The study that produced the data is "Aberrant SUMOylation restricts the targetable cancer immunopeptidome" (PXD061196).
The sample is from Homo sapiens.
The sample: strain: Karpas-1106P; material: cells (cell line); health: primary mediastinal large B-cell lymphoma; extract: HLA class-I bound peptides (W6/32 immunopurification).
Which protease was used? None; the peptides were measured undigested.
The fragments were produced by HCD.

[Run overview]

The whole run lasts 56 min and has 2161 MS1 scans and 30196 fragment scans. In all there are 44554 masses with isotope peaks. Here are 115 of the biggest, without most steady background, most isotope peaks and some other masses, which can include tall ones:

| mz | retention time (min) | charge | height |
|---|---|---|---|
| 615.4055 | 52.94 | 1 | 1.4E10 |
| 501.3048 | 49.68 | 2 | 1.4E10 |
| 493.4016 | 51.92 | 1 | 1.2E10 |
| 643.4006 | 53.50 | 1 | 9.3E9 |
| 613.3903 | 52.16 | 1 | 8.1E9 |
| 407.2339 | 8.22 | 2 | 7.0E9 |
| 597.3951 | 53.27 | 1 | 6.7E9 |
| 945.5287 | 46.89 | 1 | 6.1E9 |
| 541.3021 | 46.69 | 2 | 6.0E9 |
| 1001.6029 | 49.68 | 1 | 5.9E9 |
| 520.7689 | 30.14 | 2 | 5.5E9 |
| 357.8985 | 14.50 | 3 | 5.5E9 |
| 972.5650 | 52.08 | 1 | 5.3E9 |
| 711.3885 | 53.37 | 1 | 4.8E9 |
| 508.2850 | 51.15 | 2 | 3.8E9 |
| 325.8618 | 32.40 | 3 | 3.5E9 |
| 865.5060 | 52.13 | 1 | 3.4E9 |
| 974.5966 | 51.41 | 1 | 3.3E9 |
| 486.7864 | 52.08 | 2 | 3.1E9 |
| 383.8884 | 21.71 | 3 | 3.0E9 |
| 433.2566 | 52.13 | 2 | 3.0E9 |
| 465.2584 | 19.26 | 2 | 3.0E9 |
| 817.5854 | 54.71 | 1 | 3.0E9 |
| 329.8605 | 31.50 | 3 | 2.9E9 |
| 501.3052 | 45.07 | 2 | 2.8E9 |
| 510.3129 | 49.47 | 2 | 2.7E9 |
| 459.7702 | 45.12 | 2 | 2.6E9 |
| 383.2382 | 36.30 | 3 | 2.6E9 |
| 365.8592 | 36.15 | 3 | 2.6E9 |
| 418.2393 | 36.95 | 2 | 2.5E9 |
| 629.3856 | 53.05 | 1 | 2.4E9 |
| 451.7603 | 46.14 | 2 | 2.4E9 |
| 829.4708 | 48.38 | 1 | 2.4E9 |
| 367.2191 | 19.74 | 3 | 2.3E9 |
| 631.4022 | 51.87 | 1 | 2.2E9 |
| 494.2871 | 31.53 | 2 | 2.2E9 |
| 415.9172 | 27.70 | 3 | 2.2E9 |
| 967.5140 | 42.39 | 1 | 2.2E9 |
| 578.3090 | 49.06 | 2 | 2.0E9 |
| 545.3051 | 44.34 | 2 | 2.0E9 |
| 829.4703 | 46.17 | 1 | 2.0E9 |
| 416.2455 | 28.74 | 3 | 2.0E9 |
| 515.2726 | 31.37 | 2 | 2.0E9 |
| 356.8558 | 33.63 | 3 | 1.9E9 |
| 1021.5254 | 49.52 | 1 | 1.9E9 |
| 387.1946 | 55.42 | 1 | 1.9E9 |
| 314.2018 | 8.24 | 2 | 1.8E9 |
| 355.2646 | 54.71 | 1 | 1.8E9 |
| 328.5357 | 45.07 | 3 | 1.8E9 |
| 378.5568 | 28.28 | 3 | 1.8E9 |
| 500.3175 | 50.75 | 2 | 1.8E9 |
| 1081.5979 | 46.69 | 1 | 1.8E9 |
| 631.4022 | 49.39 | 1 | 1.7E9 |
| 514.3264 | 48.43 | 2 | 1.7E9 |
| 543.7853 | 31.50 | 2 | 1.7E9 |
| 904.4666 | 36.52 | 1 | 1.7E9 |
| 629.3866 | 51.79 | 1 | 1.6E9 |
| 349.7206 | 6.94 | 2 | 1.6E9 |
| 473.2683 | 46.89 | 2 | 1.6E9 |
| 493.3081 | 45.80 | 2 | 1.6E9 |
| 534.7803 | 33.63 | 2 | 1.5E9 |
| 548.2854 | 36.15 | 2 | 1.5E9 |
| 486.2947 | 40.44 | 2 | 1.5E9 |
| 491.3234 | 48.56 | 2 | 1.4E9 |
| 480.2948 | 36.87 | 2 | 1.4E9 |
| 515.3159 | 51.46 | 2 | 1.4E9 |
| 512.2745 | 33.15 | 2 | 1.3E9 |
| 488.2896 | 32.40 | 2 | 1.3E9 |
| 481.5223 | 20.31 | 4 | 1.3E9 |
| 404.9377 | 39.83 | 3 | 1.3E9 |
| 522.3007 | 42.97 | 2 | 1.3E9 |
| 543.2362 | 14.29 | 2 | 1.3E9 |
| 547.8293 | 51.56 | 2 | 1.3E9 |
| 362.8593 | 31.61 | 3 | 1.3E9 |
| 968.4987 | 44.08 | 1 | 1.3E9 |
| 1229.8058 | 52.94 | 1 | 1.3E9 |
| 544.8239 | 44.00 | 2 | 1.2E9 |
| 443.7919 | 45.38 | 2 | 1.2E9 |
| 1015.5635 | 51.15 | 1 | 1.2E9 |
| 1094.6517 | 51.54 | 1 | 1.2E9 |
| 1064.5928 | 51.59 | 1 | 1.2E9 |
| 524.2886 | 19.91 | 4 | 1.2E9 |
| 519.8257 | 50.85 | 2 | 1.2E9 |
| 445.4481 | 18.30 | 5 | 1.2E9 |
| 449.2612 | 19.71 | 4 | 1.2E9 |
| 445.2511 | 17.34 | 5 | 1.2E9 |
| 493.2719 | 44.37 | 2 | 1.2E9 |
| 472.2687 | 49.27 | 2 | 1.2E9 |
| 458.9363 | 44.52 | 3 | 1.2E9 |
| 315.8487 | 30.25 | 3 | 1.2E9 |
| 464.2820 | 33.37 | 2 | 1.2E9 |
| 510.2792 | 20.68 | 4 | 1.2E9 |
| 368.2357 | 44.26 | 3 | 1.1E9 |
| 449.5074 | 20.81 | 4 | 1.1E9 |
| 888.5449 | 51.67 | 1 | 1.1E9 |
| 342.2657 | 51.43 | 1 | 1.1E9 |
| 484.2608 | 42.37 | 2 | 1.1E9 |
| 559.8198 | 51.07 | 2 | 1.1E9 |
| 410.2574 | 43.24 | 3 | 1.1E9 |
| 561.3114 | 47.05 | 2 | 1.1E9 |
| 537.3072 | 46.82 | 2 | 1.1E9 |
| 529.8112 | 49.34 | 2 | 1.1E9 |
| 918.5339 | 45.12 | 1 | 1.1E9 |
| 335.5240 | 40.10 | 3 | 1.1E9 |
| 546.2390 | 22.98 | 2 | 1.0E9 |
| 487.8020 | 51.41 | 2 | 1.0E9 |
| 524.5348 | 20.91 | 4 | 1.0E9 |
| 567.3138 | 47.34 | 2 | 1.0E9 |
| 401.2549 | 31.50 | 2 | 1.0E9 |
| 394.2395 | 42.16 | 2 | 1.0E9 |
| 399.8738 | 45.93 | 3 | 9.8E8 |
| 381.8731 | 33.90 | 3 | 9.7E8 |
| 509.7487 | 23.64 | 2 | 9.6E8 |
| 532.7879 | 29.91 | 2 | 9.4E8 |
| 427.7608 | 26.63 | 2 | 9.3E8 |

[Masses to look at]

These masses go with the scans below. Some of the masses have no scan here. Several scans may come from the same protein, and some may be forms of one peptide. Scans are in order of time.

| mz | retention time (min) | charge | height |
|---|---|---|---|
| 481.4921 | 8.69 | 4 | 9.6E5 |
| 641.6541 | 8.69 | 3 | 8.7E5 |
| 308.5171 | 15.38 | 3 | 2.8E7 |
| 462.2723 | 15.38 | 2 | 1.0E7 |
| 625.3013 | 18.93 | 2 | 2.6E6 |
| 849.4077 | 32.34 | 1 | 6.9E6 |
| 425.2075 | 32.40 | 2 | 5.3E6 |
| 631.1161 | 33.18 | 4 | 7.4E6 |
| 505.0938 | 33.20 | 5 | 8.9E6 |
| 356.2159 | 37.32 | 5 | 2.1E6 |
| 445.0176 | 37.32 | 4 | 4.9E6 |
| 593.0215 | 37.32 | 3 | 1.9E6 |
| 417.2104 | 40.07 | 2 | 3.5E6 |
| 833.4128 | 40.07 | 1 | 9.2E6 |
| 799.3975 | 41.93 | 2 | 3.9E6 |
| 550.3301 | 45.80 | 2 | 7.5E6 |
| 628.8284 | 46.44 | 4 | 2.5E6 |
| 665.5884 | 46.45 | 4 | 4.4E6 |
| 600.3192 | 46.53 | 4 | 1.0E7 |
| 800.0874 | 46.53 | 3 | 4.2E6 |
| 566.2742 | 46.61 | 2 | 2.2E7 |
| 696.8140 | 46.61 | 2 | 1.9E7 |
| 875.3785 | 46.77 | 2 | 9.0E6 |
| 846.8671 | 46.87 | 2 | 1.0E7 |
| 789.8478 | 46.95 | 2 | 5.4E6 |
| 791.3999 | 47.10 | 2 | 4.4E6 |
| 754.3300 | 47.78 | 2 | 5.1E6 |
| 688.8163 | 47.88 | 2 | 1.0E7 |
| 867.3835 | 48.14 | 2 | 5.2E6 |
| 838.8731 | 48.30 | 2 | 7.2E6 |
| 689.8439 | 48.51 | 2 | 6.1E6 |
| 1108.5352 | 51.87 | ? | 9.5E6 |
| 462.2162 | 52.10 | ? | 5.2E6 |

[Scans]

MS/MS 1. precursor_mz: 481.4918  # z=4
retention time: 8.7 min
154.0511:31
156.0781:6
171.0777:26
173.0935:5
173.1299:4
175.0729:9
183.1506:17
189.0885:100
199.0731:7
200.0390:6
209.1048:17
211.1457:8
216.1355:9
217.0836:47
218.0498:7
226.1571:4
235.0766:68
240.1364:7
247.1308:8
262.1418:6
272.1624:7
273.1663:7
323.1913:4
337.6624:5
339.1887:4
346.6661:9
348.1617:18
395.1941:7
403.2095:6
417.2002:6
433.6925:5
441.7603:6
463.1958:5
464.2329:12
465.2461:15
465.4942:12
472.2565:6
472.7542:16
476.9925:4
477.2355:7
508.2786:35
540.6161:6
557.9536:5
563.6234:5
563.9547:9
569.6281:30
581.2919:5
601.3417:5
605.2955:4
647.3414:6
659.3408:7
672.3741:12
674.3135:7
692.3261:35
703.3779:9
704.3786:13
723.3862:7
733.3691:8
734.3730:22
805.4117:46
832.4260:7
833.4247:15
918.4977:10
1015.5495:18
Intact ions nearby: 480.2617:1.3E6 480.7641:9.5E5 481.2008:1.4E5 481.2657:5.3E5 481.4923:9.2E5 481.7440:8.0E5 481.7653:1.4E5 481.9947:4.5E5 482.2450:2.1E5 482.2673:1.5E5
Fragment annotation: 189.0885 (a2) | 217.0836 (b2) | 805.4117 (y7) | 508.2786 (y9^2) | 569.6281 (y16^3) | 734.3730 (y6) | 1015.5495 (y9) | 183.1506 (int(PL-CO)) | 918.4977 (y8) | 175.0729 (int(SS)) | 216.1355 (int(SK)) | 211.1457 (int(PL)) | 659.3408 (y12^2) | 199.0731 (b2-H2O) | 477.2355 (precursor-NH3^4) | 723.3862 (y13^2) | 272.1624 (int(LAS)) | 262.1418 (y2) | 540.6161 (y15^3) | 647.3414 (y5) | 403.2095 (y7^2) | 339.1887 (y9^3) | 476.9925 (precursor-H2O^4)
Proposed sequence: SESSSKSSQPLASKQEKD (confident, 99%)

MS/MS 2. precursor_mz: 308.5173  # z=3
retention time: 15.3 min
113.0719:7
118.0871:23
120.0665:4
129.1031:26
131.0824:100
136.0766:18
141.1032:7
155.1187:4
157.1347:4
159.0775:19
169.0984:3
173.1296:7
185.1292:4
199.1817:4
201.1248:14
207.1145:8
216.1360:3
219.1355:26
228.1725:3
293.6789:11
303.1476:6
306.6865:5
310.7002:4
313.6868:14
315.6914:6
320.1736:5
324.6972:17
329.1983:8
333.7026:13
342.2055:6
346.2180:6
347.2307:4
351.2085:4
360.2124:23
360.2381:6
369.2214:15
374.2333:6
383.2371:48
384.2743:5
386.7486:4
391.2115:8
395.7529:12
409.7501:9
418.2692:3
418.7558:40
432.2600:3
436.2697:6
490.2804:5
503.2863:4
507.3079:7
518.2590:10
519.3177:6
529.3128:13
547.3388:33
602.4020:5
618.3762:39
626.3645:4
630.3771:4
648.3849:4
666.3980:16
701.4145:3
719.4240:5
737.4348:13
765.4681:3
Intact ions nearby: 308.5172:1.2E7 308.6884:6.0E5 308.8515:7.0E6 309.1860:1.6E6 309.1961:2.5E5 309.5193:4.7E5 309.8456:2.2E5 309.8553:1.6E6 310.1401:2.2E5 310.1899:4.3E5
Fragment annotation: 131.0824 (a2) | 383.2371 (y6^2) | 418.7558 (y7^2) | 547.3388 (int(YRVK)) | 219.1355 (y2) | 118.0871 (y1) | 159.0775 (b2) | 136.0766 (immonium Y) | 201.1248 (y2-H2O) | 409.7501 (y7-H2O^2) | 391.2115 (int(AYR)) | 374.2333 (y6-H2O^2) | 602.4020 (y5) | 320.1736 (int(YR)) | 490.2804 (int(AYRV)) | 384.2743 (int(RVK)) | 347.2307 (y3) | 765.4681 (y6) | 228.1725 (int(VK))
Proposed sequence: SAYRVKTV (confident, 99%)

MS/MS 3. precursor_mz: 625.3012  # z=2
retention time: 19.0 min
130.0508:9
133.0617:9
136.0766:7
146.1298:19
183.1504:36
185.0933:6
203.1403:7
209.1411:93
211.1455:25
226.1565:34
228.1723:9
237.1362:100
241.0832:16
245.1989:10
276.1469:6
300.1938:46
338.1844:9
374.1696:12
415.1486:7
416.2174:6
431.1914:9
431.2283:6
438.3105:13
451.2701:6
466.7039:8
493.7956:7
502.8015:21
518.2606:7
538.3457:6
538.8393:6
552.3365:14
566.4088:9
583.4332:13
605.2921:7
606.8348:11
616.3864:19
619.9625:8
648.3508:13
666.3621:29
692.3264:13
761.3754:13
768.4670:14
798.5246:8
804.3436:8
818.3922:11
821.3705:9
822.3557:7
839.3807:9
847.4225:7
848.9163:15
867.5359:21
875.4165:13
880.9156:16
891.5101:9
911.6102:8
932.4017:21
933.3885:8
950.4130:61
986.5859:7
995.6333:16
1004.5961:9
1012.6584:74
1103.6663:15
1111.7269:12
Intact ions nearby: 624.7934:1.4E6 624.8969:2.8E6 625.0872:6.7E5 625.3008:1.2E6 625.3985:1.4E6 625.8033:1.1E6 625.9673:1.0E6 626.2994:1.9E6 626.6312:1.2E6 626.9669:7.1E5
Fragment annotation: 950.4130 (b9) | 300.1938 (y3) | 932.4017 (b9-H2O) | 241.0832 (b2-H2O) | 130.0508 (b1) | 933.3885 (b9-NH3) | 466.7039 (b9-H2O^2) | 804.3436 (b8-H2O) | 415.1486 (b4-H2O) | 822.3557 (b8) | 203.1403 (y2)
Proposed sequence: [Acetyl]-SESSSKSSQPLA (fairly confident, 90%)

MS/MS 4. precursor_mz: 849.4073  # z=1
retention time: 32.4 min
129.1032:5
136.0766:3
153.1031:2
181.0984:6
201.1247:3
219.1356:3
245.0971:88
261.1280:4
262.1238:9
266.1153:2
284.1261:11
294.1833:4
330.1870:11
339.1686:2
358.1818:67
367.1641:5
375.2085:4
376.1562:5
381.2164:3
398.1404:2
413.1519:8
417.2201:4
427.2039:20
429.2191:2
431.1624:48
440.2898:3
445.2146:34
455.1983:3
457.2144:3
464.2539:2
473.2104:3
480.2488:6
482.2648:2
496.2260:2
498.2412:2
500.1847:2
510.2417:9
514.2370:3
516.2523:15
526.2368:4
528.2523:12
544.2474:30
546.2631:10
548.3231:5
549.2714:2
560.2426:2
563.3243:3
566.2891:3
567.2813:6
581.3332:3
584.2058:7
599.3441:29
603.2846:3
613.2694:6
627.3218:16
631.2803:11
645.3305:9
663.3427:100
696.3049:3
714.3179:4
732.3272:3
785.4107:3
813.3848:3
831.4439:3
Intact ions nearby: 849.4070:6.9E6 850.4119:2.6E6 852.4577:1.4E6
Fragment annotation: 663.3427 (y6) | 358.1818 (int(PM[Oxidation]L)) | 431.1624 (b4) | 445.2146 (int(PM[Oxidation]LS)) | 544.2474 (b5) | 599.3441 (y6-CH4SO) | 516.2523 (a5) | 284.1261 (b3) | 631.2803 (b6) | 546.2631 (int(PM[Oxidation]LST)) | 645.3305 (y6-H2O) | 413.1519 (b4-H2O) | 480.2488 (b5-CH4SO) | 613.2694 (b6-H2O) | 567.2813 (b6-CH4SO) | 367.1641 (b4-CH4SO) | 714.3179 (b7-H2O) | 526.2368 (b5-H2O) | 785.4107 (precursor-CH4SO) | 603.2846 (a6) | 732.3272 (b7) | 201.1247 (y2-H2O) | 219.1356 (y2) | 566.2891 (y5) | 429.2191 (int(APM[Oxidation]L))
Proposed sequence: DAPM[Oxidation]LSTV (confident, 99%)

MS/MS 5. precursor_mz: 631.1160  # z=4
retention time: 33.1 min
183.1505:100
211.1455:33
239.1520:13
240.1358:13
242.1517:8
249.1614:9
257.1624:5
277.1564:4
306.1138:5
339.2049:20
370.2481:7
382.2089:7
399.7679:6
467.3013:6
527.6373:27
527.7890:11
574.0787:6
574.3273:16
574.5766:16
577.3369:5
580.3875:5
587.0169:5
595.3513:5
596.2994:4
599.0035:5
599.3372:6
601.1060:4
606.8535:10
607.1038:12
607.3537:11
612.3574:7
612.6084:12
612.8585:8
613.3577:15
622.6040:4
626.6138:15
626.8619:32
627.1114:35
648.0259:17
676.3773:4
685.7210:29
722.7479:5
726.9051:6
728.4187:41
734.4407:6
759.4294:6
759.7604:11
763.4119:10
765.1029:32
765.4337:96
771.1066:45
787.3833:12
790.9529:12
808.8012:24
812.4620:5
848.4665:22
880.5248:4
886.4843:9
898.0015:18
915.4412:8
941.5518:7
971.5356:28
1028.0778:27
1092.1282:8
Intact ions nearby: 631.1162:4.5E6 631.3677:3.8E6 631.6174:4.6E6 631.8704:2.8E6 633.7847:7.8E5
Fragment annotation: 183.1505 (a2) | 771.1066 (y19^3) | 728.4187 (y18^3) | 627.1114 (precursor-NH3^4 iso1) | 211.1455 (b2) | 626.8619 (precursor-NH3^4) | 685.7210 (y17^3) | 971.5356 (y16^2) | 1028.0778 (y17^2) | 527.6373 (y13^3) | 808.8012 (y20^3) | 848.4665 (y14^2) | 339.2049 (b3) | 898.0015 (y15^2) | 648.0259 (y16^3) | 626.6138 (precursor-H2O^4) | 607.1038 (y20^4 iso1) | 790.9529 (y13^2) | 607.3537 (y20^4 iso2) | 527.7890 (y9^2) | 763.4119 (y7) | 606.8535 (y20^4) | 1092.1282 (y18^2) | 242.1517 (int(IQ)) | 382.2089 (y7^2) | 941.5518 (b8) | 370.2481 (int(IQK)) | 599.3372 (y15^3 iso1) | 726.9051 (y12^2) | 467.3013 (b4) | 734.4407 (b12^2) | 257.1624 (int(QK)) | 599.0035 (y15^3) | 587.0169 (b14^3) | 580.3875 (b5) | 676.3773 (y6)
Proposed sequence: PIQKLFVDKIREYKSKRQTSG (confident, 99%)

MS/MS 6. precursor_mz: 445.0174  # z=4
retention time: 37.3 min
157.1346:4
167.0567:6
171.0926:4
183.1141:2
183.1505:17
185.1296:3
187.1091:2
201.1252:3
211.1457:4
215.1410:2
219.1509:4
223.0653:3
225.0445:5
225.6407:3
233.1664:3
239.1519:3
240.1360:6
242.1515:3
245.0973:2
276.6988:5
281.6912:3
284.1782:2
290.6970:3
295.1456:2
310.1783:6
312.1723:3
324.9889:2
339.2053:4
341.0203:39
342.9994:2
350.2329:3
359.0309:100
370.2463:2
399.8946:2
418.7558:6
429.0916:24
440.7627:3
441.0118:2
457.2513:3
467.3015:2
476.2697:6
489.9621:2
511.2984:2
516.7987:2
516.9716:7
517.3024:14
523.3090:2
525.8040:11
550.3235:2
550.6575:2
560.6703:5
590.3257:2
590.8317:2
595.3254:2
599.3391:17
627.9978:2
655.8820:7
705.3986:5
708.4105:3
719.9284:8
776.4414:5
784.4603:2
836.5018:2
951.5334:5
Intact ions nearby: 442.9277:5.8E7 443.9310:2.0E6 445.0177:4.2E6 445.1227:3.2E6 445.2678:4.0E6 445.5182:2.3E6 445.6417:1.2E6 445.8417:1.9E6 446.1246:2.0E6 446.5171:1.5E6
Against scan 5, this peptide measures about 744.39 Da lighter. Recurring here: that scan's b2, b3 and b4. Shifted by that mass, divided by the ion's charge: that scan's y13^2 to 418.7558 (y6^2 here), y14^2 to 476.2697 (y7^2 here), y15^2 to 525.8040 (y8^2 here), y16^2 to 599.3391 (y9^2 here), y16^3 to 399.8946 (y9^3 here).
Fragment annotation: 183.1505 (a2) | 599.3391 (y9^2) | 525.8040 (y8^2) | 719.9284 (y11^2) | 655.8820 (y10^2) | 310.1783 (y2) | 418.7558 (y6^2) | 476.2697 (y7^2) | 951.5334 (y7) | 560.6703 (y13^3) | 211.1457 (b2) | 339.2053 (b3) | 225.6407 (b4-NH3^2) | 708.4105 (y5) | 440.7627 (precursor-NH3^4) | 281.6912 (b5-H2O^2) | 290.6970 (b5^2) | 836.5018 (y6) | 467.3015 (b4) | 441.0118 (precursor-NH3^4 iso1) | 595.3254 (y4) | 399.8946 (y9^3) | 489.9621 (b12^3) | 590.8317 (y9-NH3^2) | 370.2463 (int(IQK)) | 516.7987 (y8-H2O^2)
Proposed sequence: PIQKLFVDKIREYK (confident, 99%)

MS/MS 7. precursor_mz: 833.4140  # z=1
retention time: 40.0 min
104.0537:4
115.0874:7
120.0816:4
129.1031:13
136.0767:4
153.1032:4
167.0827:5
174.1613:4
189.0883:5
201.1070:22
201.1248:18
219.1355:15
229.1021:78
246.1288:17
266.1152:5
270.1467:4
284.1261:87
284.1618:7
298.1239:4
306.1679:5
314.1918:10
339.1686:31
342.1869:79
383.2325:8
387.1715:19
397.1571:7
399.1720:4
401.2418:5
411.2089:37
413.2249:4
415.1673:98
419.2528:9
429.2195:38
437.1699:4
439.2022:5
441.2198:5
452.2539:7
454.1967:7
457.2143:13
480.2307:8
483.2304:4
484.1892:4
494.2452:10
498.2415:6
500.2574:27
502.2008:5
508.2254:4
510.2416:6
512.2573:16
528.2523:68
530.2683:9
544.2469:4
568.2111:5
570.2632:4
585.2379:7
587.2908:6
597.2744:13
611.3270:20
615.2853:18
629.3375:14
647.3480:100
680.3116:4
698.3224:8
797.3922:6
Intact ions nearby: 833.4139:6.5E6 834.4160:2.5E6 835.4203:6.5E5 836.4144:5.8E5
Relative to scan 4, this peptide measures about 15.99 Da lighter. Shared peaks include scan 4's b3 and y2. Shifted by that mass: scan 4's b4 to 415.1673, b5 to 528.2523, b6 to 615.2853, y6 to 647.3480.
Fragment annotation: 647.3480 (y6) | 415.1673 (b4) | 284.1261 (b3) | 342.1869 (int(PML)) | 229.1021 (int(PM)) | 528.2523 (b5) | 429.2195 (int(PMLS)) | 500.2574 (a5) | 201.1070 (int(PM-CO)) | 387.1715 (a4) | 201.1248 (y2-H2O) | 615.2853 (b6) | 219.1355 (y2) | 629.3375 (y6-H2O) | 597.2744 (b6-H2O) | 530.2683 (int(PMLST)) | 419.2528 (y4) | 698.3224 (b7-H2O) | 397.1571 (b4-H2O) | 587.2908 (a6) | 510.2416 (b5-H2O) | 189.0883 (int(ST)) | 401.2418 (y4-H2O) | 306.1679 (y3) | 413.2249 (int(APML)) | 104.0537 (immonium M)
Proposed sequence: DAPMLSTV (confident, 99%)

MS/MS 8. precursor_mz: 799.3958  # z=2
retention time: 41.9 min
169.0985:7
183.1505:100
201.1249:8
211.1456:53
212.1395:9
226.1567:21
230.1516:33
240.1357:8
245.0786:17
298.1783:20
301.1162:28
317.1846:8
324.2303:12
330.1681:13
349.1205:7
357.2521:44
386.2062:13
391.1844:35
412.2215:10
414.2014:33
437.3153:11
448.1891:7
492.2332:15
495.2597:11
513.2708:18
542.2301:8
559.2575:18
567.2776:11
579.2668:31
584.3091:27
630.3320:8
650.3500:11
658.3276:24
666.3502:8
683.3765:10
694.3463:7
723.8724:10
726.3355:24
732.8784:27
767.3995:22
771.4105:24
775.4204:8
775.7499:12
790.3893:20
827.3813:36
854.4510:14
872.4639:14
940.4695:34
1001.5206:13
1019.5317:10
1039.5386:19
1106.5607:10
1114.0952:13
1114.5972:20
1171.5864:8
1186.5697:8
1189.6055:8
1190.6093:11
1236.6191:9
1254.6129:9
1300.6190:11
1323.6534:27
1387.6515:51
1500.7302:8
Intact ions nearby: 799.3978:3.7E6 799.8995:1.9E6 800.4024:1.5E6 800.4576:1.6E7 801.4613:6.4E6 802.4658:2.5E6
Fragment annotation: 183.1505 (a2) | 211.1456 (b2) | 1387.6515 (y12) | 827.3813 (y7) | 391.1844 (y3) | 940.4695 (y8) | 230.1516 (int(TK)) | 579.2668 (y5) | 732.8784 (b13^2) | 1323.6534 (y12-CH4SO) | 726.3355 (y6) | 658.3276 (b6) | 771.4105 (b7) | 767.3995 (precursor-CH4SO^2) | 790.3893 (precursor-H2O^2) | 298.1783 (b3) | 1039.5386 (y9) | 559.2575 (b5) | 245.0786 (y2-H2O) | 492.2332 (y4) | 872.4639 (b8) | 854.4510 (b8-H2O) | 1001.5206 (b9-H2O) | 495.2597 (b5-CH4SO) | 1300.6190 (y11) | 1190.6093 (b11-H2O iso1) | 412.2215 (b4) | 1019.5317 (b9) | 723.8724 (b13-H2O^2) | 1106.5607 (b10) | 1236.6191 (y11-CH4SO) | 212.1395 (int(TK-H2O)) | 1189.6055 (b11-H2O) | 542.2301 (b5-NH3) | 1500.7302 (y13) | 317.1846 (int(STK)) | 1186.5697 (y10) | 630.3320 (a6) | 201.1249 (int(LS)) | 448.1891 (int(SNM[Oxidation]V)) | 349.1205 (int(SNM[Oxidation]))
Proposed sequence: PLSNM[Oxidation]VLTFSTKED (confident, 99%)

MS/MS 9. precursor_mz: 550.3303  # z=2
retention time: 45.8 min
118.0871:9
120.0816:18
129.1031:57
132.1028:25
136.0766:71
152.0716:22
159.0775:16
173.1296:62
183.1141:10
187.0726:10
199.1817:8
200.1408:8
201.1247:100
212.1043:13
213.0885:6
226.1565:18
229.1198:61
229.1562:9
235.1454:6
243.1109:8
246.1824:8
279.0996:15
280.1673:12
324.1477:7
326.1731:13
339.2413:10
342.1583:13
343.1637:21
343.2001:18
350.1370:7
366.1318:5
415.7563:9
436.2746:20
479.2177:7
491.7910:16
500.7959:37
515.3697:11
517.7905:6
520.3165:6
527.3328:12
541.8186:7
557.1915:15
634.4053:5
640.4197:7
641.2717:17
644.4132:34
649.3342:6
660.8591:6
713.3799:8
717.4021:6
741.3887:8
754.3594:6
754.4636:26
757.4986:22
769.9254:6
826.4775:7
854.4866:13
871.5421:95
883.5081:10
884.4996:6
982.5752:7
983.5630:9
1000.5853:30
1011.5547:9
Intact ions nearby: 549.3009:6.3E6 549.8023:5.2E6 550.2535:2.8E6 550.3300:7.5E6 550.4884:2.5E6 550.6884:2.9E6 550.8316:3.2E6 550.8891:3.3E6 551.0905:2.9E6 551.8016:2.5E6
Fragment annotation: 201.1247 (a2) | 871.5421 (y7) | 229.1198 (b2) | 500.7959 (y8^2) | 644.4132 (y5) | 1000.5853 (y8) | 757.4986 (y6) | 343.1637 (b3) | 436.2746 (y7^2) | 491.7910 (b8^2) | 854.4866 (b7) | 527.3328 (int(ERLK)) | 515.3697 (y4) | 229.1562 (y2-NH3) | 983.5630 (y8-NH3) | 118.0871 (y1) | 741.3887 (b6) | 246.1824 (y2) | 982.5752 (b8) | 541.8186 (precursor-NH3^2)
Proposed sequence: VENIERLKV (confident, 99%)

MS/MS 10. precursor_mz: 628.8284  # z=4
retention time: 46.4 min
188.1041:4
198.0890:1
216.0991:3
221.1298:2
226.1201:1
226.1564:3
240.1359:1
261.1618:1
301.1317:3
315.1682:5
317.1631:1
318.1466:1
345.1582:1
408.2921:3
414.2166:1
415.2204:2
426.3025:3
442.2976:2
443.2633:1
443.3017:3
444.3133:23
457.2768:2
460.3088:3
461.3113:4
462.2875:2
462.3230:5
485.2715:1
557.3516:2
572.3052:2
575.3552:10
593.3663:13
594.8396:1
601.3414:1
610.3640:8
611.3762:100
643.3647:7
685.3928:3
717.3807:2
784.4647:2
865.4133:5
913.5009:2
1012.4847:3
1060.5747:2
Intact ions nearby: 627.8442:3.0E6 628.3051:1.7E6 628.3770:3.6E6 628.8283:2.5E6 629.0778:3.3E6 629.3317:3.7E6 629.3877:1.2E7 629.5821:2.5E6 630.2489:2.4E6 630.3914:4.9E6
Fragment annotation: 643.3647 (y11^2) | 315.1682 (y3) | 188.1041 (a2) | 216.0991 (b2) | 685.3928 (y6) | 1060.5747 (y9) | 572.3052 (y5) | 717.3807 (y18^3) | 913.5009 (y8) | 784.4647 (y7) | 198.0890 (b2-H2O) | 345.1582 (b3-H2O) | 443.2633 (y4) | 594.8396 (y10^2)
Proposed sequence: NTFPTFKFEDPKFEVIEKPQA (fairly confident, 90%)

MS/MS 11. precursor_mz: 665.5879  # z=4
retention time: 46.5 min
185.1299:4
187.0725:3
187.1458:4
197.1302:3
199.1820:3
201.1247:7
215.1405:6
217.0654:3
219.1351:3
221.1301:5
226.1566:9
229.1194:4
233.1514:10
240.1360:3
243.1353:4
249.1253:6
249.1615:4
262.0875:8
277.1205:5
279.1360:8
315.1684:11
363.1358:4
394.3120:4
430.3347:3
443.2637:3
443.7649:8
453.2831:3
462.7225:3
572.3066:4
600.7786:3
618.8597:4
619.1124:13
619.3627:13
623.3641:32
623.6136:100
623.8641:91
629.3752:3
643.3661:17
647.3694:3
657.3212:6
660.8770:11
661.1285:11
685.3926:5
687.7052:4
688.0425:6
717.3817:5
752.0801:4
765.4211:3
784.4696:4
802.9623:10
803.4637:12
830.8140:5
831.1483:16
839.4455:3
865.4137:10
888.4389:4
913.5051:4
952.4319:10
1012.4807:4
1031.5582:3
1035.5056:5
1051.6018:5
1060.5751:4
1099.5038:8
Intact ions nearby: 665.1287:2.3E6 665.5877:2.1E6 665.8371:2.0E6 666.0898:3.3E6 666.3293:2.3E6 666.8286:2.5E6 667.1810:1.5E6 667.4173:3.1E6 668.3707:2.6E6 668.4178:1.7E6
Compared with scan 10, the neutral mass is about 147.04 Da heavier. Recurring here: scan 10's y3, y4, y5, y6, y8, y9, y11^2 and y18^3. Shifted by that mass: that scan's b2 to 363.1358 (b3 here).
Fragment annotation: 643.3661 (y11^2) | 315.1684 (y3) | 865.4137 (b14-NH3^2) | 262.0875 (b2) | 685.3926 (y6) | 1035.5056 (b17-H2O^2) | 717.3817 (y18^3) | 572.3066 (y5) | 1060.5751 (y9) | 913.5051 (y8) | 363.1358 (b3) | 443.2637 (y4)
Proposed sequence: M[Oxidation]NTFPTFKFEDPKFEVIEKPQA (fairly confident, 90%)

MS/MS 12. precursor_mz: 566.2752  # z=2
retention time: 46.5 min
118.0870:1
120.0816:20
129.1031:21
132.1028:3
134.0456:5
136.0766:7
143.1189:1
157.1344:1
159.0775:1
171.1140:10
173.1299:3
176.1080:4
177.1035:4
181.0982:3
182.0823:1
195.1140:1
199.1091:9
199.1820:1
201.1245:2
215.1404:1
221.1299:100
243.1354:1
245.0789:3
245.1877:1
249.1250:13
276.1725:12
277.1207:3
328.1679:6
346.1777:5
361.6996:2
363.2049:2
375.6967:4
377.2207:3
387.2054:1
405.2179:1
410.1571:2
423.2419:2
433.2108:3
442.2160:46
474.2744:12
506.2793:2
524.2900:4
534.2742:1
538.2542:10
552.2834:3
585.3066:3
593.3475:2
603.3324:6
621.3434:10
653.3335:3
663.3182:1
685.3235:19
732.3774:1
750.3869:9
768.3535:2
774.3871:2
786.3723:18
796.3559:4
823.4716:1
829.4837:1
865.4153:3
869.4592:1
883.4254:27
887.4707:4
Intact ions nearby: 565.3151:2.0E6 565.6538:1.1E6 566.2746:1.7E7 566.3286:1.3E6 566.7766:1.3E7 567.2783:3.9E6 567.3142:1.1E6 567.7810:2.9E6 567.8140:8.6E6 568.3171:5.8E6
Fragment annotation: 221.1299 (a2) | 442.2160 (y7^2) | 883.4254 (y7) | 120.0816 (immonium F) | 685.3235 (y5) | 786.3723 (y6) | 249.1250 (b2) | 474.2744 (int(PTFK)) | 276.1725 (int(FK)) | 171.1140 (int(PT-CO)) | 621.3434 (int(PTFKF)) | 538.2542 (y4) | 750.3869 (int(PTFKFE)) | 199.1091 (int(PT)) | 328.1679 (b3-H2O) | 346.1777 (b3) | 134.0456 (y1) | 524.2900 (int(TFKF)) | 433.2108 (y7-H2O^2) | 181.0982 (int(PT-H2O)) | 277.1207 (int(FE)) | 245.0789 (y2-H2O) | 865.4153 (y7-H2O) | 552.2834 (int(FKFE)) | 377.2207 (int(TFK)) | 361.6996 (b6^2) | 423.2419 (int(FKF)) | 410.1571 (y3) | 405.2179 (int(KFE)) | 869.4592 (b7) | 387.2054 (int(KFE-H2O))
Proposed sequence: TFPTFKFED (confident, 99%)

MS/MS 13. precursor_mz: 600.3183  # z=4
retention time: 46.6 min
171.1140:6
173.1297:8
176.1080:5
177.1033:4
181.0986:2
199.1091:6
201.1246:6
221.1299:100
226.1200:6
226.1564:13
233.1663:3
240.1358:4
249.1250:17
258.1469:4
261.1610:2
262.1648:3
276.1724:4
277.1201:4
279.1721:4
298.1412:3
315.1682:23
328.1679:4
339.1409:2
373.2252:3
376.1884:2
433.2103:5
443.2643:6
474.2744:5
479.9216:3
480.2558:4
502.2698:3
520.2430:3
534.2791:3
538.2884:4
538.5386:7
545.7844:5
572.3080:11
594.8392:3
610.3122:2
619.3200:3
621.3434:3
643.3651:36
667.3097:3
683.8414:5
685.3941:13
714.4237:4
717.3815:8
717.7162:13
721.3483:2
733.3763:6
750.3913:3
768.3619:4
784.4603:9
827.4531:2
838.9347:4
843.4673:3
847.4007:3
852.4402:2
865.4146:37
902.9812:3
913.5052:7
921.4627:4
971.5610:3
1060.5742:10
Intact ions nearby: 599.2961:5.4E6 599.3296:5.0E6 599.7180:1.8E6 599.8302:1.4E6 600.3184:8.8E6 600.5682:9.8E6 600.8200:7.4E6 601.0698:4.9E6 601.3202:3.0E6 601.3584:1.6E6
Compared with scan 10, the neutral mass is about 114.04 Da lighter. Shared peaks include that scan's y5, y6, y7, y8, y9, y10^2, y11^2 and y18^3.
Fragment annotation: 221.1299 (a2) | 643.3651 (y11^2) | 315.1682 (y3) | 249.1250 (b2) | 226.1564 (int(PK)) | 717.7162 (y18^3 iso1) | 685.3941 (y6) | 572.3080 (y5) | 1060.5742 (y9) | 784.4603 (y7) | 717.3815 (y18^3) | 913.5052 (y8) | 538.5386 (y18^4 iso1) | 199.1091 (int(PT)) | 443.2643 (y4) | 226.1200 (int(PQ)) | 171.1140 (int(PT-CO)) | 474.2744 (int(PTFK)) | 538.2884 (y18^4) | 838.9347 (y14^2) | 276.1724 (int(FK)) | 240.1358 (int(EK-H2O)) | 277.1201 (int(FE)) | 328.1679 (b3-H2O) | 258.1469 (int(EK)) | 714.4237 (int(PKFEVI)) | 502.2698 (int(PKFE)) | 373.2252 (int(PKF)) | 621.3434 (int(PTFKF)) | 520.2430 (int(KFED)) | 750.3913 (int(PTFKFE)) | 298.1412 (y3-NH3) | 594.8392 (y10^2) | 902.9812 (y15^2) | 852.4402 (b7-NH3) | 181.0986 (int(PT-H2O)) | 376.1884 (int(FEV))
Proposed sequence: TFPTFKFEDPKFEVIEKPQA (confident, 99%)

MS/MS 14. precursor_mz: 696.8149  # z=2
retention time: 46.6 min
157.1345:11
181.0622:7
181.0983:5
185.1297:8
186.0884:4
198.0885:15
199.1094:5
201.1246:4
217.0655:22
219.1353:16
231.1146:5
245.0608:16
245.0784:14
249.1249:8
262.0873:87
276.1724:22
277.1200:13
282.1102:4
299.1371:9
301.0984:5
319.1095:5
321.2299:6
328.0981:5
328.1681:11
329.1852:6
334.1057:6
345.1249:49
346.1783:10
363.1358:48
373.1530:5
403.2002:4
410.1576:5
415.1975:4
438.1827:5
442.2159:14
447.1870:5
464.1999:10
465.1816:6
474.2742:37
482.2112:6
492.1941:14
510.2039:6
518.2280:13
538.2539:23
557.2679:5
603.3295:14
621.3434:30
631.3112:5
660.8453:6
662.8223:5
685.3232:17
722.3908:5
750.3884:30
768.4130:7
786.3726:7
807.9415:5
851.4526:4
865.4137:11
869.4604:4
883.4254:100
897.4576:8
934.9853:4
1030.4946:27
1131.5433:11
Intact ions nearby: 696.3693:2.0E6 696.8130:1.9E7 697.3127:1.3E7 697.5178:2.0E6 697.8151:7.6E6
Relative to scan 12, this peptide measures about 261.08 Da heavier. Recurring here: that scan's y3, y4, y5, y6, y7 and y7^2. Shifted by that mass: that scan's b2 to 510.2039 (b4 here).
Fragment annotation: 883.4254 (y7) | 262.0873 (b2) | 345.1249 (b3-H2O) | 363.1358 (b3) | 474.2742 (int(PTFK)) | 621.3434 (int(PTFKF)) | 750.3884 (int(PTFKFE)) | 1030.4946 (y8) | 538.2539 (y4) | 276.1724 (int(FK)) | 685.3232 (y5) | 245.0608 (b2-NH3) | 198.0885 (b2-CH4SO) | 492.1941 (b4-H2O) | 245.0784 (y2-H2O) | 442.2159 (y7^2) | 277.1200 (int(FE)) | 328.1681 (int(TFP-H2O)) | 865.4137 (y7-H2O) | 1131.5433 (y9) | 346.1783 (int(TFP)) | 299.1371 (b3-CH4SO) | 249.1249 (int(TF)) | 786.3726 (y6) | 482.2112 (a4) | 510.2039 (b4) | 181.0983 (int(PT-H2O)) | 199.1094 (int(PT)) | 231.1146 (int(TF-H2O)) | 410.1576 (y3)
Proposed sequence: M[Oxidation]NTFPTFKFED (confident, 99%)

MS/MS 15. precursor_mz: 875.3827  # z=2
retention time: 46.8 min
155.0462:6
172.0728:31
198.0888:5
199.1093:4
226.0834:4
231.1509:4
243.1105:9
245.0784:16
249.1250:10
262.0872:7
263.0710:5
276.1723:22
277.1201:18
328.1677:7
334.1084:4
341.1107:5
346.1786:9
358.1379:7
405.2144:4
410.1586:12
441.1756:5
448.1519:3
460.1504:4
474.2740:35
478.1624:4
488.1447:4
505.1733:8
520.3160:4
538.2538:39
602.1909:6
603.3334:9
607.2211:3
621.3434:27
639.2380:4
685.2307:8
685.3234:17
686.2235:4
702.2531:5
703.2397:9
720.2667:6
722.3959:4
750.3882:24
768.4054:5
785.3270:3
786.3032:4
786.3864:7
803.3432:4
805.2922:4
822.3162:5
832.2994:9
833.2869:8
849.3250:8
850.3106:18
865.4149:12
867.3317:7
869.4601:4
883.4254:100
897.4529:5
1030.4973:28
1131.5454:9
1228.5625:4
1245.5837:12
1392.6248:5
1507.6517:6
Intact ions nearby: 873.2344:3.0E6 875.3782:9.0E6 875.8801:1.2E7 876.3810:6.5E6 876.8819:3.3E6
Relative to scan 14, this peptide measures about 357.14 Da heavier. The peaks in common include scan 14's y3, y4, y5, y7, y8 and y9. Moved by the same mass: scan 14's b3 to 720.2667 (b7 here), b4 to 867.3317 (b8 here).
Fragment annotation: 883.4254 (y7) | 538.2538 (y4) | 474.2740 (int(PTFK)) | 172.0728 (b2) | 1030.4973 (y8) | 621.3434 (int(PTFKF)) | 750.3882 (int(PTFKFE)) | 276.1723 (int(FK)) | 850.3106 (b8-NH3) | 277.1201 (int(FE)) | 685.3234 (y5) | 245.0784 (y2-H2O) | 410.1586 (y3) | 1245.5837 (y10) | 865.4149 (y7-H2O) | 249.1250 (int(TF)) | 1131.5454 (y9) | 346.1786 (int(TFP)) | 703.2397 (b7-NH3) | 243.1105 (b3) | 505.1733 (b5) | 849.3250 (b8-H2O) | 358.1379 (b4) | 328.1677 (int(TFP-H2O)) | 867.3317 (b8) | 262.0872 (int(M[Oxidation]N)) | 720.2667 (b7) | 602.1909 (b6-NH3) | 1507.6517 (y12) | 155.0462 (b2-NH3) | 1392.6248 (y11) | 341.1107 (b4-NH3) | 702.2531 (b7-H2O) | 263.0710 (int(DM[Oxidation])) | 441.1756 (b5-CH4SO) | 478.1624 (int(DM[Oxidation]NT)) | 334.1084 (int(ADM[Oxidation])) | 226.0834 (b3-NH3) | 405.2144 (int(KFE)) | 199.1093 (int(PT)) | 1228.5625 (y10-NH3) | 488.1447 (b5-NH3) | 448.1519 (int(NADM[Oxidation]))
Proposed sequence: GNADM[Oxidation]NTFPTFKFED (confident, 99%)

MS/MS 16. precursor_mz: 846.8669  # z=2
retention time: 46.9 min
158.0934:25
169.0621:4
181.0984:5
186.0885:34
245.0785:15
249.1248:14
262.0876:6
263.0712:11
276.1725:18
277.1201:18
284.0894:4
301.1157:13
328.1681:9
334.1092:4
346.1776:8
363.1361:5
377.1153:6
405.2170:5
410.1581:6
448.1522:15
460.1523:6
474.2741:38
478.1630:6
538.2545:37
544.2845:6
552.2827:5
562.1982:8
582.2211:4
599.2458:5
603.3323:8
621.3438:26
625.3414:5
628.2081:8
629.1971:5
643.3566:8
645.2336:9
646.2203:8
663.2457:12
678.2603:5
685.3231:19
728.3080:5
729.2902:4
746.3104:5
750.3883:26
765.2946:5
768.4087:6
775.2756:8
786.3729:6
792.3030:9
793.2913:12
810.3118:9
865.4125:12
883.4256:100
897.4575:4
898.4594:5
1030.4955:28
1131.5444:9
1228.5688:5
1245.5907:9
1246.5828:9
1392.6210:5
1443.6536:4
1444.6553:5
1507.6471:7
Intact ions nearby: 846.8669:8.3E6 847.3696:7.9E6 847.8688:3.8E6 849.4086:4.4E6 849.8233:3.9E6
Against scan 15, this peptide measures about 57.03 Da lighter. The peaks in common include that scan's y4, y5, y7, y8, y9, y10, y11 and y12. Moved by the same mass: scan 15's b5 to 448.1522 (b4 here), b7 to 663.2457 (b6 here), b8 to 810.3118 (b7 here).
Fragment annotation: 883.4256 (y7) | 474.2741 (int(PTFK)) | 538.2545 (y4) | 186.0885 (b2) | 1030.4955 (y8) | 621.3438 (int(PTFKF)) | 750.3883 (int(PTFKFE)) | 158.0934 (a2) | 685.3231 (y5) | 276.1725 (int(FK)) | 277.1201 (int(FE)) | 245.0785 (y2-H2O) | 448.1522 (b4) | 249.1248 (int(TF)) | 301.1157 (b3) | 865.4125 (y7-H2O) | 663.2457 (b6) | 793.2913 (b7-NH3) | 263.0712 (int(DM[Oxidation])) | 810.3118 (b7) | 328.1681 (int(TFP-H2O)) | 1131.5444 (y9) | 1245.5907 (y10) | 792.3030 (b7-H2O) | 645.2336 (b6-H2O) | 646.2203 (b6-NH3) | 346.1776 (int(TFP)) | 562.1982 (b5) | 1507.6471 (y12) | 410.1581 (y3) | 262.0876 (int(M[Oxidation]N)) | 377.1153 (int(DM[Oxidation]N)) | 786.3729 (y6) | 478.1630 (int(DM[Oxidation]NT)) | 363.1361 (int(M[Oxidation]NT)) | 1392.6210 (y11) | 599.2458 (b6-CH4SO) | 405.2170 (int(KFE)) | 552.2827 (int(FKFE)) | 1228.5688 (y10-NH3) | 746.3104 (b7-CH4SO) | 1444.6553 (y12-CH4SO iso1) | 169.0621 (b2-NH3) | 334.1092 (int(ADM[Oxidation])) | 284.0894 (b3-NH3) | 1443.6536 (y12-CH4SO)
Proposed sequence: NADM[Oxidation]NTFPTFKFED (confident, 99%)

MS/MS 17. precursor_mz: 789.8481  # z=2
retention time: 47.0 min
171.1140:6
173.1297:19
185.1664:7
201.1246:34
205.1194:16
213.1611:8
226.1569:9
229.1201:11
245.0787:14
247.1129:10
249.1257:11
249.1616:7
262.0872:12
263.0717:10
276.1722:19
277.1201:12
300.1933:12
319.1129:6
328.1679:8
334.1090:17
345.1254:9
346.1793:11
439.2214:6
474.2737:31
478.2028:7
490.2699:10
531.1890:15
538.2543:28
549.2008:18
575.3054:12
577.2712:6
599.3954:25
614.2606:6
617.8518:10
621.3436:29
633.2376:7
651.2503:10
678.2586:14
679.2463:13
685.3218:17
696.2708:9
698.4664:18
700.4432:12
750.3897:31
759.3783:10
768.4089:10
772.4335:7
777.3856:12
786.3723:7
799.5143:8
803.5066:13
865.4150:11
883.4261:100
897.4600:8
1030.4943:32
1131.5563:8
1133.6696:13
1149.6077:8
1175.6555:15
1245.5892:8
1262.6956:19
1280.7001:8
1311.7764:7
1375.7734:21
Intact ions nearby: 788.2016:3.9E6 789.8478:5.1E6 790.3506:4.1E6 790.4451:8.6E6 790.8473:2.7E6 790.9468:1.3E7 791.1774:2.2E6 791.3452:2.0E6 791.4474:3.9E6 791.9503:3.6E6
Relative to scan 16, this peptide measures about 114.04 Da lighter. The peaks in common include that scan's y4, y5, y6, y7, y8 and y10. Moved by the same mass: that scan's b4 to 334.1090 (b3 here), b6 to 549.2008 (b5 here), b7 to 696.2708 (b6 here).
Fragment annotation: 883.4261 (y7) | 1030.4943 (y8) | 474.2737 (int(PTFK)) | 750.3897 (int(PTFKFE)) | 621.3436 (int(PTFKF)) | 538.2543 (y4) | 549.2008 (b5) | 334.1090 (b3) | 685.3218 (y5) | 531.1890 (b5-H2O) | 245.0787 (y2-H2O) | 678.2586 (b6-H2O) | 679.2463 (b6-NH3) | 346.1793 (int(TFP)) | 865.4150 (y7-H2O) | 696.2708 (b6) | 328.1679 (int(TFP-H2O)) | 1245.5892 (y10) | 786.3723 (y6)
Proposed sequence: ADM[Oxidation]NTFPTFKFED (confident, 99%)

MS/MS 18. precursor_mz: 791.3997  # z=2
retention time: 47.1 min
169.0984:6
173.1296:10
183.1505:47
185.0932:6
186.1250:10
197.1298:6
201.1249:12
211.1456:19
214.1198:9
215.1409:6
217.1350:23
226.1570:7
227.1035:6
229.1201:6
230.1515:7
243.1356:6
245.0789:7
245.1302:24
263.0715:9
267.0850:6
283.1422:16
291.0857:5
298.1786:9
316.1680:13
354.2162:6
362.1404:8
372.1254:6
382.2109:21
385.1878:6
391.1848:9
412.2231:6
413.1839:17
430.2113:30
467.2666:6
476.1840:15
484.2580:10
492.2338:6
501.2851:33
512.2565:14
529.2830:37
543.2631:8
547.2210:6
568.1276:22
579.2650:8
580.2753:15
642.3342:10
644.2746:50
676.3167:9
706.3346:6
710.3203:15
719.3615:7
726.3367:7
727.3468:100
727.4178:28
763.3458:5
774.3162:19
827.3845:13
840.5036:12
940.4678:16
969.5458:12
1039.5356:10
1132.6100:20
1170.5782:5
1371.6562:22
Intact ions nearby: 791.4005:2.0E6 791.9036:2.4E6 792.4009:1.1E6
Relative to scan 8, this peptide measures about 15.99 Da lighter. The peaks in common include scan 8's b4, y3, y4, y5, y6, y7, y8 and y9. Moved by the same mass: scan 8's b5 to 543.2631, b6 to 642.3342, y10 to 1170.5782, y12 to 1371.6562.
Fragment annotation: 183.1505 (a2) | 1371.6562 (y12) | 211.1456 (b2) | 940.4678 (y8) | 827.3845 (y7) | 642.3342 (b6) | 1039.5356 (y9) | 298.1786 (b3) | 391.1848 (y3) | 579.2650 (y5) | 543.2631 (b5) | 245.0789 (y2-H2O) | 726.3367 (y6) | 492.2338 (y4) | 412.2231 (b4) | 1170.5782 (y10)
Proposed sequence: PLSNMVLTFSTKED (confident, 99%)

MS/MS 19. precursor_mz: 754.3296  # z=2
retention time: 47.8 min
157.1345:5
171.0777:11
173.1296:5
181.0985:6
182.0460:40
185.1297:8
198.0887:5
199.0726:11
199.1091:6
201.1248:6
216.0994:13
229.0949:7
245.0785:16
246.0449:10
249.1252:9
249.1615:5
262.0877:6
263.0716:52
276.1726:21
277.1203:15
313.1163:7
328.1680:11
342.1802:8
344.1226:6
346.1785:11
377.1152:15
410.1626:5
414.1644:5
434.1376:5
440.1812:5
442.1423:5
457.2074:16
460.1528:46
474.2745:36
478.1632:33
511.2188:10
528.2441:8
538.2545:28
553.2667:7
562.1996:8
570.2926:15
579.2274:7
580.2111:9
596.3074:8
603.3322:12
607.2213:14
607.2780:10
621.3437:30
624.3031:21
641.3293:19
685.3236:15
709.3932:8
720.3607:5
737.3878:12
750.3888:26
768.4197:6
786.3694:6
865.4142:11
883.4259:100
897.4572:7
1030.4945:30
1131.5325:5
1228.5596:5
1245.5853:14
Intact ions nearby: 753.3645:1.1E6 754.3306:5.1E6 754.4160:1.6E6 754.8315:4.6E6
Compared with scan 17, this peptide measures about 71.04 Da lighter. The peaks in common include that scan's y4, y5, y6, y7 and y8. Shifted by that mass: that scan's b3 to 263.0716 (b2 here), b5 to 478.1632 (b4 here).
Fragment annotation: 883.4259 (y7) | 263.0716 (b2) | 460.1528 (b4-H2O) | 474.2745 (int(PTFK)) | 478.1632 (b4) | 621.3437 (int(PTFKF)) | 1030.4945 (y8) | 538.2545 (y4) | 750.3888 (int(PTFKFE)) | 276.1726 (int(FK)) | 245.0785 (y2-H2O) | 685.3236 (y5) | 377.1152 (b3) | 277.1203 (int(FE)) | 607.2213 (b5-H2O) | 216.0994 (int(NT)) | 865.4142 (y7-H2O) | 346.1785 (int(TFP)) | 328.1680 (int(TFP-H2O)) | 199.0726 (b2-CH4SO) | 249.1252 (int(TF)) | 313.1163 (b3-CH4SO) | 199.1091 (int(PT)) | 786.3694 (y6) | 181.0985 (int(PT-H2O)) | 262.0877 (int(M[Oxidation]N)) | 410.1626 (y3) | 1228.5596 (y10-NH3) | 198.0887 (int(NT-H2O)) | 414.1644 (b4-CH4SO)
Proposed sequence: DM[Oxidation]NTFPTFKFED (confident, 99%)

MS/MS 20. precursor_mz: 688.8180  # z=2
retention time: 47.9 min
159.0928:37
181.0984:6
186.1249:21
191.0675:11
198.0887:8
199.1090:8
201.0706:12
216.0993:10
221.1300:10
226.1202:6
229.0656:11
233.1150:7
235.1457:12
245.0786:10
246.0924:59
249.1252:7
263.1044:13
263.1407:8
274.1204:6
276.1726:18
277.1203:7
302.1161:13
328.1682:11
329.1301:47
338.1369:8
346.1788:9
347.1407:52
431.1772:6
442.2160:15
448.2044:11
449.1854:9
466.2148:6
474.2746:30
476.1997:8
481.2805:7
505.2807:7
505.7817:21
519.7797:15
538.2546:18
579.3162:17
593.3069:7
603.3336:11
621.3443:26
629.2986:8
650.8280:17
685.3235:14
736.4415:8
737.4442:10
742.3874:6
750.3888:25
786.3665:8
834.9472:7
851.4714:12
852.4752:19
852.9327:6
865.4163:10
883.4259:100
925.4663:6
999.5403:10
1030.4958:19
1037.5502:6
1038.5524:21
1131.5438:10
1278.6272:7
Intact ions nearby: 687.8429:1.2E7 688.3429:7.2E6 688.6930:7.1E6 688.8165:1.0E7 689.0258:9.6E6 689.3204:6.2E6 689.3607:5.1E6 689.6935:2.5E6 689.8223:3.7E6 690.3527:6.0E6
Against scan 14, this peptide measures about 15.99 Da lighter. Recurring here: scan 14's y4, y5, y6, y7, y7^2, y8 and y9. Moved by the same mass: scan 14's b2 to 246.0924, b3 to 347.1407.
Fragment annotation: 883.4259 (y7) | 246.0924 (b2) | 347.1407 (b3) | 329.1301 (b3-H2O) | 474.2746 (int(PTFK)) | 621.3443 (int(PTFKF)) | 750.3888 (int(PTFKFE)) | 1030.4958 (y8) | 538.2546 (y4) | 442.2160 (y7^2) | 685.3235 (y5) | 229.0656 (b2-NH3) | 328.1682 (int(TFP-H2O)) | 865.4163 (y7-H2O) | 245.0786 (y2-H2O) | 1131.5438 (y9) | 346.1788 (int(TFP)) | 786.3665 (y6) | 476.1997 (b4-H2O)
Proposed sequence: MNTFPTFKFED (confident, 99%)

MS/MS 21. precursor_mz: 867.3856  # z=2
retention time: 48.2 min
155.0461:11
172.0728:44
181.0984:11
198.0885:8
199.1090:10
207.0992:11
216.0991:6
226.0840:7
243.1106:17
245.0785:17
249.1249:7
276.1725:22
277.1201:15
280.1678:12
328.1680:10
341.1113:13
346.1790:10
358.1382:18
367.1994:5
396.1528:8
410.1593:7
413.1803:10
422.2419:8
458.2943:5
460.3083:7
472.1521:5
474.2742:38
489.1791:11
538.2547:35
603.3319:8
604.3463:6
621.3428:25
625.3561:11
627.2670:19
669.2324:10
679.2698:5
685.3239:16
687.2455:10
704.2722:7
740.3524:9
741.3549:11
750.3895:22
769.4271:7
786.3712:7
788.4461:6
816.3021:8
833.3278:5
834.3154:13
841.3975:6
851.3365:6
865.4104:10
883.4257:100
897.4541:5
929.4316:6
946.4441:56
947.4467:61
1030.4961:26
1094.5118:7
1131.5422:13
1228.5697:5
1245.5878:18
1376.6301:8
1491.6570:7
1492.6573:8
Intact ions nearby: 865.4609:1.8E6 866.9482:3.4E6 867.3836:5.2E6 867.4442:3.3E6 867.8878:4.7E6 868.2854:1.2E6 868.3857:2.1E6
Compared with scan 15, the neutral mass is about 15.99 Da lighter. Recurring here: scan 15's b4, y3, y4, y5, y7, y8, y9 and y10. Moved by the same mass: that scan's b5 to 489.1791, b7 to 704.2722, b8 to 851.3365, y11 to 1376.6301, y12 to 1491.6570.
Fragment annotation: 883.4257 (y7) | 172.0728 (b2) | 474.2742 (int(PTFK)) | 538.2547 (y4) | 1030.4961 (y8) | 621.3428 (int(PTFKF)) | 750.3895 (int(PTFKFE)) | 276.1725 (int(FK)) | 1245.5878 (y10) | 358.1382 (b4) | 245.0785 (y2-H2O) | 243.1106 (b3) | 685.3239 (y5) | 277.1201 (int(FE)) | 834.3154 (b8-NH3) | 1131.5422 (y9) | 341.1113 (b4-NH3) | 155.0461 (b2-NH3) | 181.0984 (int(PT-H2O)) | 489.1791 (b5) | 865.4104 (y7-H2O) | 346.1790 (int(TFP)) | 199.1090 (int(PT)) | 328.1680 (int(TFP-H2O)) | 687.2455 (b7-NH3) | 1376.6301 (y11) | 1492.6573 (y12 iso1) | 198.0885 (int(NT-H2O)) | 704.2722 (b7) | 410.1593 (y3) | 249.1249 (int(TF)) | 226.0840 (b3-NH3) | 1491.6570 (y12) | 786.3712 (y6) | 216.0991 (int(NT)) | 851.3365 (b8) | 1228.5697 (y10-NH3) | 833.3278 (b8-H2O) | 472.1521 (b5-NH3)
Proposed sequence: GNADMNTFPTFKFED (confident, 99%)

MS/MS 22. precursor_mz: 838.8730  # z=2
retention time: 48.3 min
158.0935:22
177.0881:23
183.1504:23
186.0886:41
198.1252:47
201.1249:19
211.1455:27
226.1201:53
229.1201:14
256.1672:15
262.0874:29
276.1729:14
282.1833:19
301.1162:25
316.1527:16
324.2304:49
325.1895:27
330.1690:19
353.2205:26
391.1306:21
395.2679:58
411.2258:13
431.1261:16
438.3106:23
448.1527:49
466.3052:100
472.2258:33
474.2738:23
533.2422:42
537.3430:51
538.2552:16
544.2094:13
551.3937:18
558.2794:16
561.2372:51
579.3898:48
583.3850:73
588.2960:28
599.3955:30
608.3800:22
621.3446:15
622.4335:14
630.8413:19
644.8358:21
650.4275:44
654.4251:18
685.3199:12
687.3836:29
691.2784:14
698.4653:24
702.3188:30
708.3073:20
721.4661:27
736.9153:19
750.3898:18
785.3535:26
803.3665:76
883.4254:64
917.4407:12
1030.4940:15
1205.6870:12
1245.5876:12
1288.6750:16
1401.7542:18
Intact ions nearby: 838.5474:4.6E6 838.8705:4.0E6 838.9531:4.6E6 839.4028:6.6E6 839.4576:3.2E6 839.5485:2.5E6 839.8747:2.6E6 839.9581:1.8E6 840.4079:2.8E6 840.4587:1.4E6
Against scan 16, the neutral mass is about 15.99 Da lighter. The peaks in common include that scan's b2, b3, y4, y5, y7, y8 and y10.
Fragment annotation: 883.4254 (y7) | 186.0886 (b2) | 301.1162 (b3) | 158.0935 (a2) | 538.2552 (y4) | 1030.4940 (y8) | 1245.5876 (y10) | 685.3199 (y5)
Proposed sequence: NADMNTFPTFKFED (fairly confident, 90%)

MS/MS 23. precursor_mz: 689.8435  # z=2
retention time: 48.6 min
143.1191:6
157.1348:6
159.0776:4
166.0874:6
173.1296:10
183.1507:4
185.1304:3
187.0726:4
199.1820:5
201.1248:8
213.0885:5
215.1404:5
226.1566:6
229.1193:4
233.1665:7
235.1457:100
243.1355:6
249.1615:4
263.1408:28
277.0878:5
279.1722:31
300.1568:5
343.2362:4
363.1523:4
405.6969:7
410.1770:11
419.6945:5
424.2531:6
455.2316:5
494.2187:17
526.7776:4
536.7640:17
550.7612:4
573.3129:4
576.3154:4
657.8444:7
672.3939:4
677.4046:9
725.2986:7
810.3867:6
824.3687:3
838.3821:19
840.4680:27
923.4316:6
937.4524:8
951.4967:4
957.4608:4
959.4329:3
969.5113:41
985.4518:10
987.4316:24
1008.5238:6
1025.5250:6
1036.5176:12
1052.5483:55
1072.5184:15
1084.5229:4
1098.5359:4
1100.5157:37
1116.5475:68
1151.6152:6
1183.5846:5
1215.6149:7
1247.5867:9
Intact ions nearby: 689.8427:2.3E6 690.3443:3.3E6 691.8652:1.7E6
Fragment annotation: 235.1457 (a2) | 1116.5475 (y8) | 1052.5483 (y8-CH4SO) | 969.5113 (y7) | 1100.5157 (b8) | 279.1722 (y2) | 263.1408 (b2) | 840.4680 (y6) | 987.4316 (b7) | 494.2187 (b7^2) | 1072.5184 (a8) | 1036.5176 (b8-CH4SO) | 410.1770 (b3) | 677.4046 (y5) | 1247.5867 (b9) | 1215.6149 (y9) | 657.8444 (precursor-CH4SO^2) | 243.1355 (int(EL)) | 923.4316 (b7-CH4SO) | 1151.6152 (y9-CH4SO) | 215.1404 (int(EL-CO)) | 1183.5846 (b9-CH4SO) | 277.0878 (int(M[Oxidation]E)) | 951.4967 (y7-H2O) | 550.7612 (b8^2) | 1098.5359 (y8-H2O) | 959.4329 (a7)
Proposed sequence: YVM[Oxidation]EYRELFL (confident, 99%)

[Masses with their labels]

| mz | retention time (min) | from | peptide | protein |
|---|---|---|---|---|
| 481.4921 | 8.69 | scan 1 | SESSSKSSQPLASKQEKD | HMGA1 |
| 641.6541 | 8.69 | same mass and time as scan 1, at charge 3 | SESSSKSSQPLASKQEKD | HMGA1 |
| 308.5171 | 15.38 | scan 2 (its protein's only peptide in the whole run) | SAYRVKTV | ZMYM6 (rests on one peptide) |
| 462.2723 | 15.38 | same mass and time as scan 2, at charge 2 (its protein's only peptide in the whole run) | SAYRVKTV | ZMYM6 (rests on one peptide) |
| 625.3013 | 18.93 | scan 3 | [Acetyl]-SESSSKSSQPLA | HMGA1 |
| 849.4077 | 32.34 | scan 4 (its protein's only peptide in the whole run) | DAPM[Oxidation]LSTV | BCLAF1 (rests on one peptide) |
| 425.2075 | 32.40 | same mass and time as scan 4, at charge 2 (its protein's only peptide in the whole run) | DAPM[Oxidation]LSTV | BCLAF1 (rests on one peptide) |
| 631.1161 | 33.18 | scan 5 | PIQKLFVDKIREYKSKRQTSG | ATP5PF |
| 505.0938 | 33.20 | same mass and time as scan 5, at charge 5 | PIQKLFVDKIREYKSKRQTSG | ATP5PF |
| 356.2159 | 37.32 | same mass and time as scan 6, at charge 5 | PIQKLFVDKIREYK | ATP5PF |
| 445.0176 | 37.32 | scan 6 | PIQKLFVDKIREYK | ATP5PF |
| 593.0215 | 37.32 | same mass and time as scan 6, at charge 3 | PIQKLFVDKIREYK | ATP5PF |
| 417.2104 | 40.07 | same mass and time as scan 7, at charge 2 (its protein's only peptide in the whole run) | DAPMLSTV | BCLAF1 (rests on one peptide) |
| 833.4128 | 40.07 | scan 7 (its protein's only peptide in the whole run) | DAPMLSTV | BCLAF1 (rests on one peptide) |
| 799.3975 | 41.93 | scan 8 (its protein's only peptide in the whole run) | PLSNM[Oxidation]VLTFSTKED | NDUFS4 (rests on one peptide) |
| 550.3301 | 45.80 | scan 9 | VENIERLKV | TRIM26 |
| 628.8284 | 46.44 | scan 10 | NTFPTFKFEDPKFEVIEKPQA | ATP5PF |
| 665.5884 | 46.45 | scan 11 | M[Oxidation]NTFPTFKFEDPKFEVIEKPQA | ATP5PF |
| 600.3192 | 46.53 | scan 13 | TFPTFKFEDPKFEVIEKPQA | ATP5PF |
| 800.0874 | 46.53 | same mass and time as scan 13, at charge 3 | TFPTFKFEDPKFEVIEKPQA | ATP5PF |
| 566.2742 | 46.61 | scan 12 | TFPTFKFED | ATP5PF |
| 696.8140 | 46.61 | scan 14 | M[Oxidation]NTFPTFKFED | ATP5PF |
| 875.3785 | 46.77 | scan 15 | GNADM[Oxidation]NTFPTFKFED | ATP5PF |
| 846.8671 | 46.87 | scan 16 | NADM[Oxidation]NTFPTFKFED | ATP5PF |
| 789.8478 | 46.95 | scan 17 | ADM[Oxidation]NTFPTFKFED | ATP5PF |
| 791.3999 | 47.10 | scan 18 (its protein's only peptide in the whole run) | PLSNMVLTFSTKED | NDUFS4 (rests on one peptide) |
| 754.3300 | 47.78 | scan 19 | DM[Oxidation]NTFPTFKFED | ATP5PF |
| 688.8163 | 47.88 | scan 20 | MNTFPTFKFED | ATP5PF |
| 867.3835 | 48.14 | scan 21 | GNADMNTFPTFKFED | ATP5PF |
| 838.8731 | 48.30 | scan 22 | NADMNTFPTFKFED | ATP5PF |
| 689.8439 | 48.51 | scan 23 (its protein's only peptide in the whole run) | YVM[Oxidation]EYRELFL | TIMELESS (rests on one peptide) |
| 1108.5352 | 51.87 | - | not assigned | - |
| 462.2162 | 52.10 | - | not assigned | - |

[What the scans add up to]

- Scans 1 and 3: 2 peptides of High mobility group protein HMG-I/HMG-Y (HMGA1, P17096). These scans cover residues 2-19 of its 107 residues.
- Scans 5, 6, 10, 11, 12, 13, 14, 15, 16, 17, 19, 20, 21 and 22: 11 peptides of ATP synthase peripheral stalk subunit F6, mitochondrial (ATP5PF, P18859). These scans cover residues 38-58 and 83-108 of its 108 residues.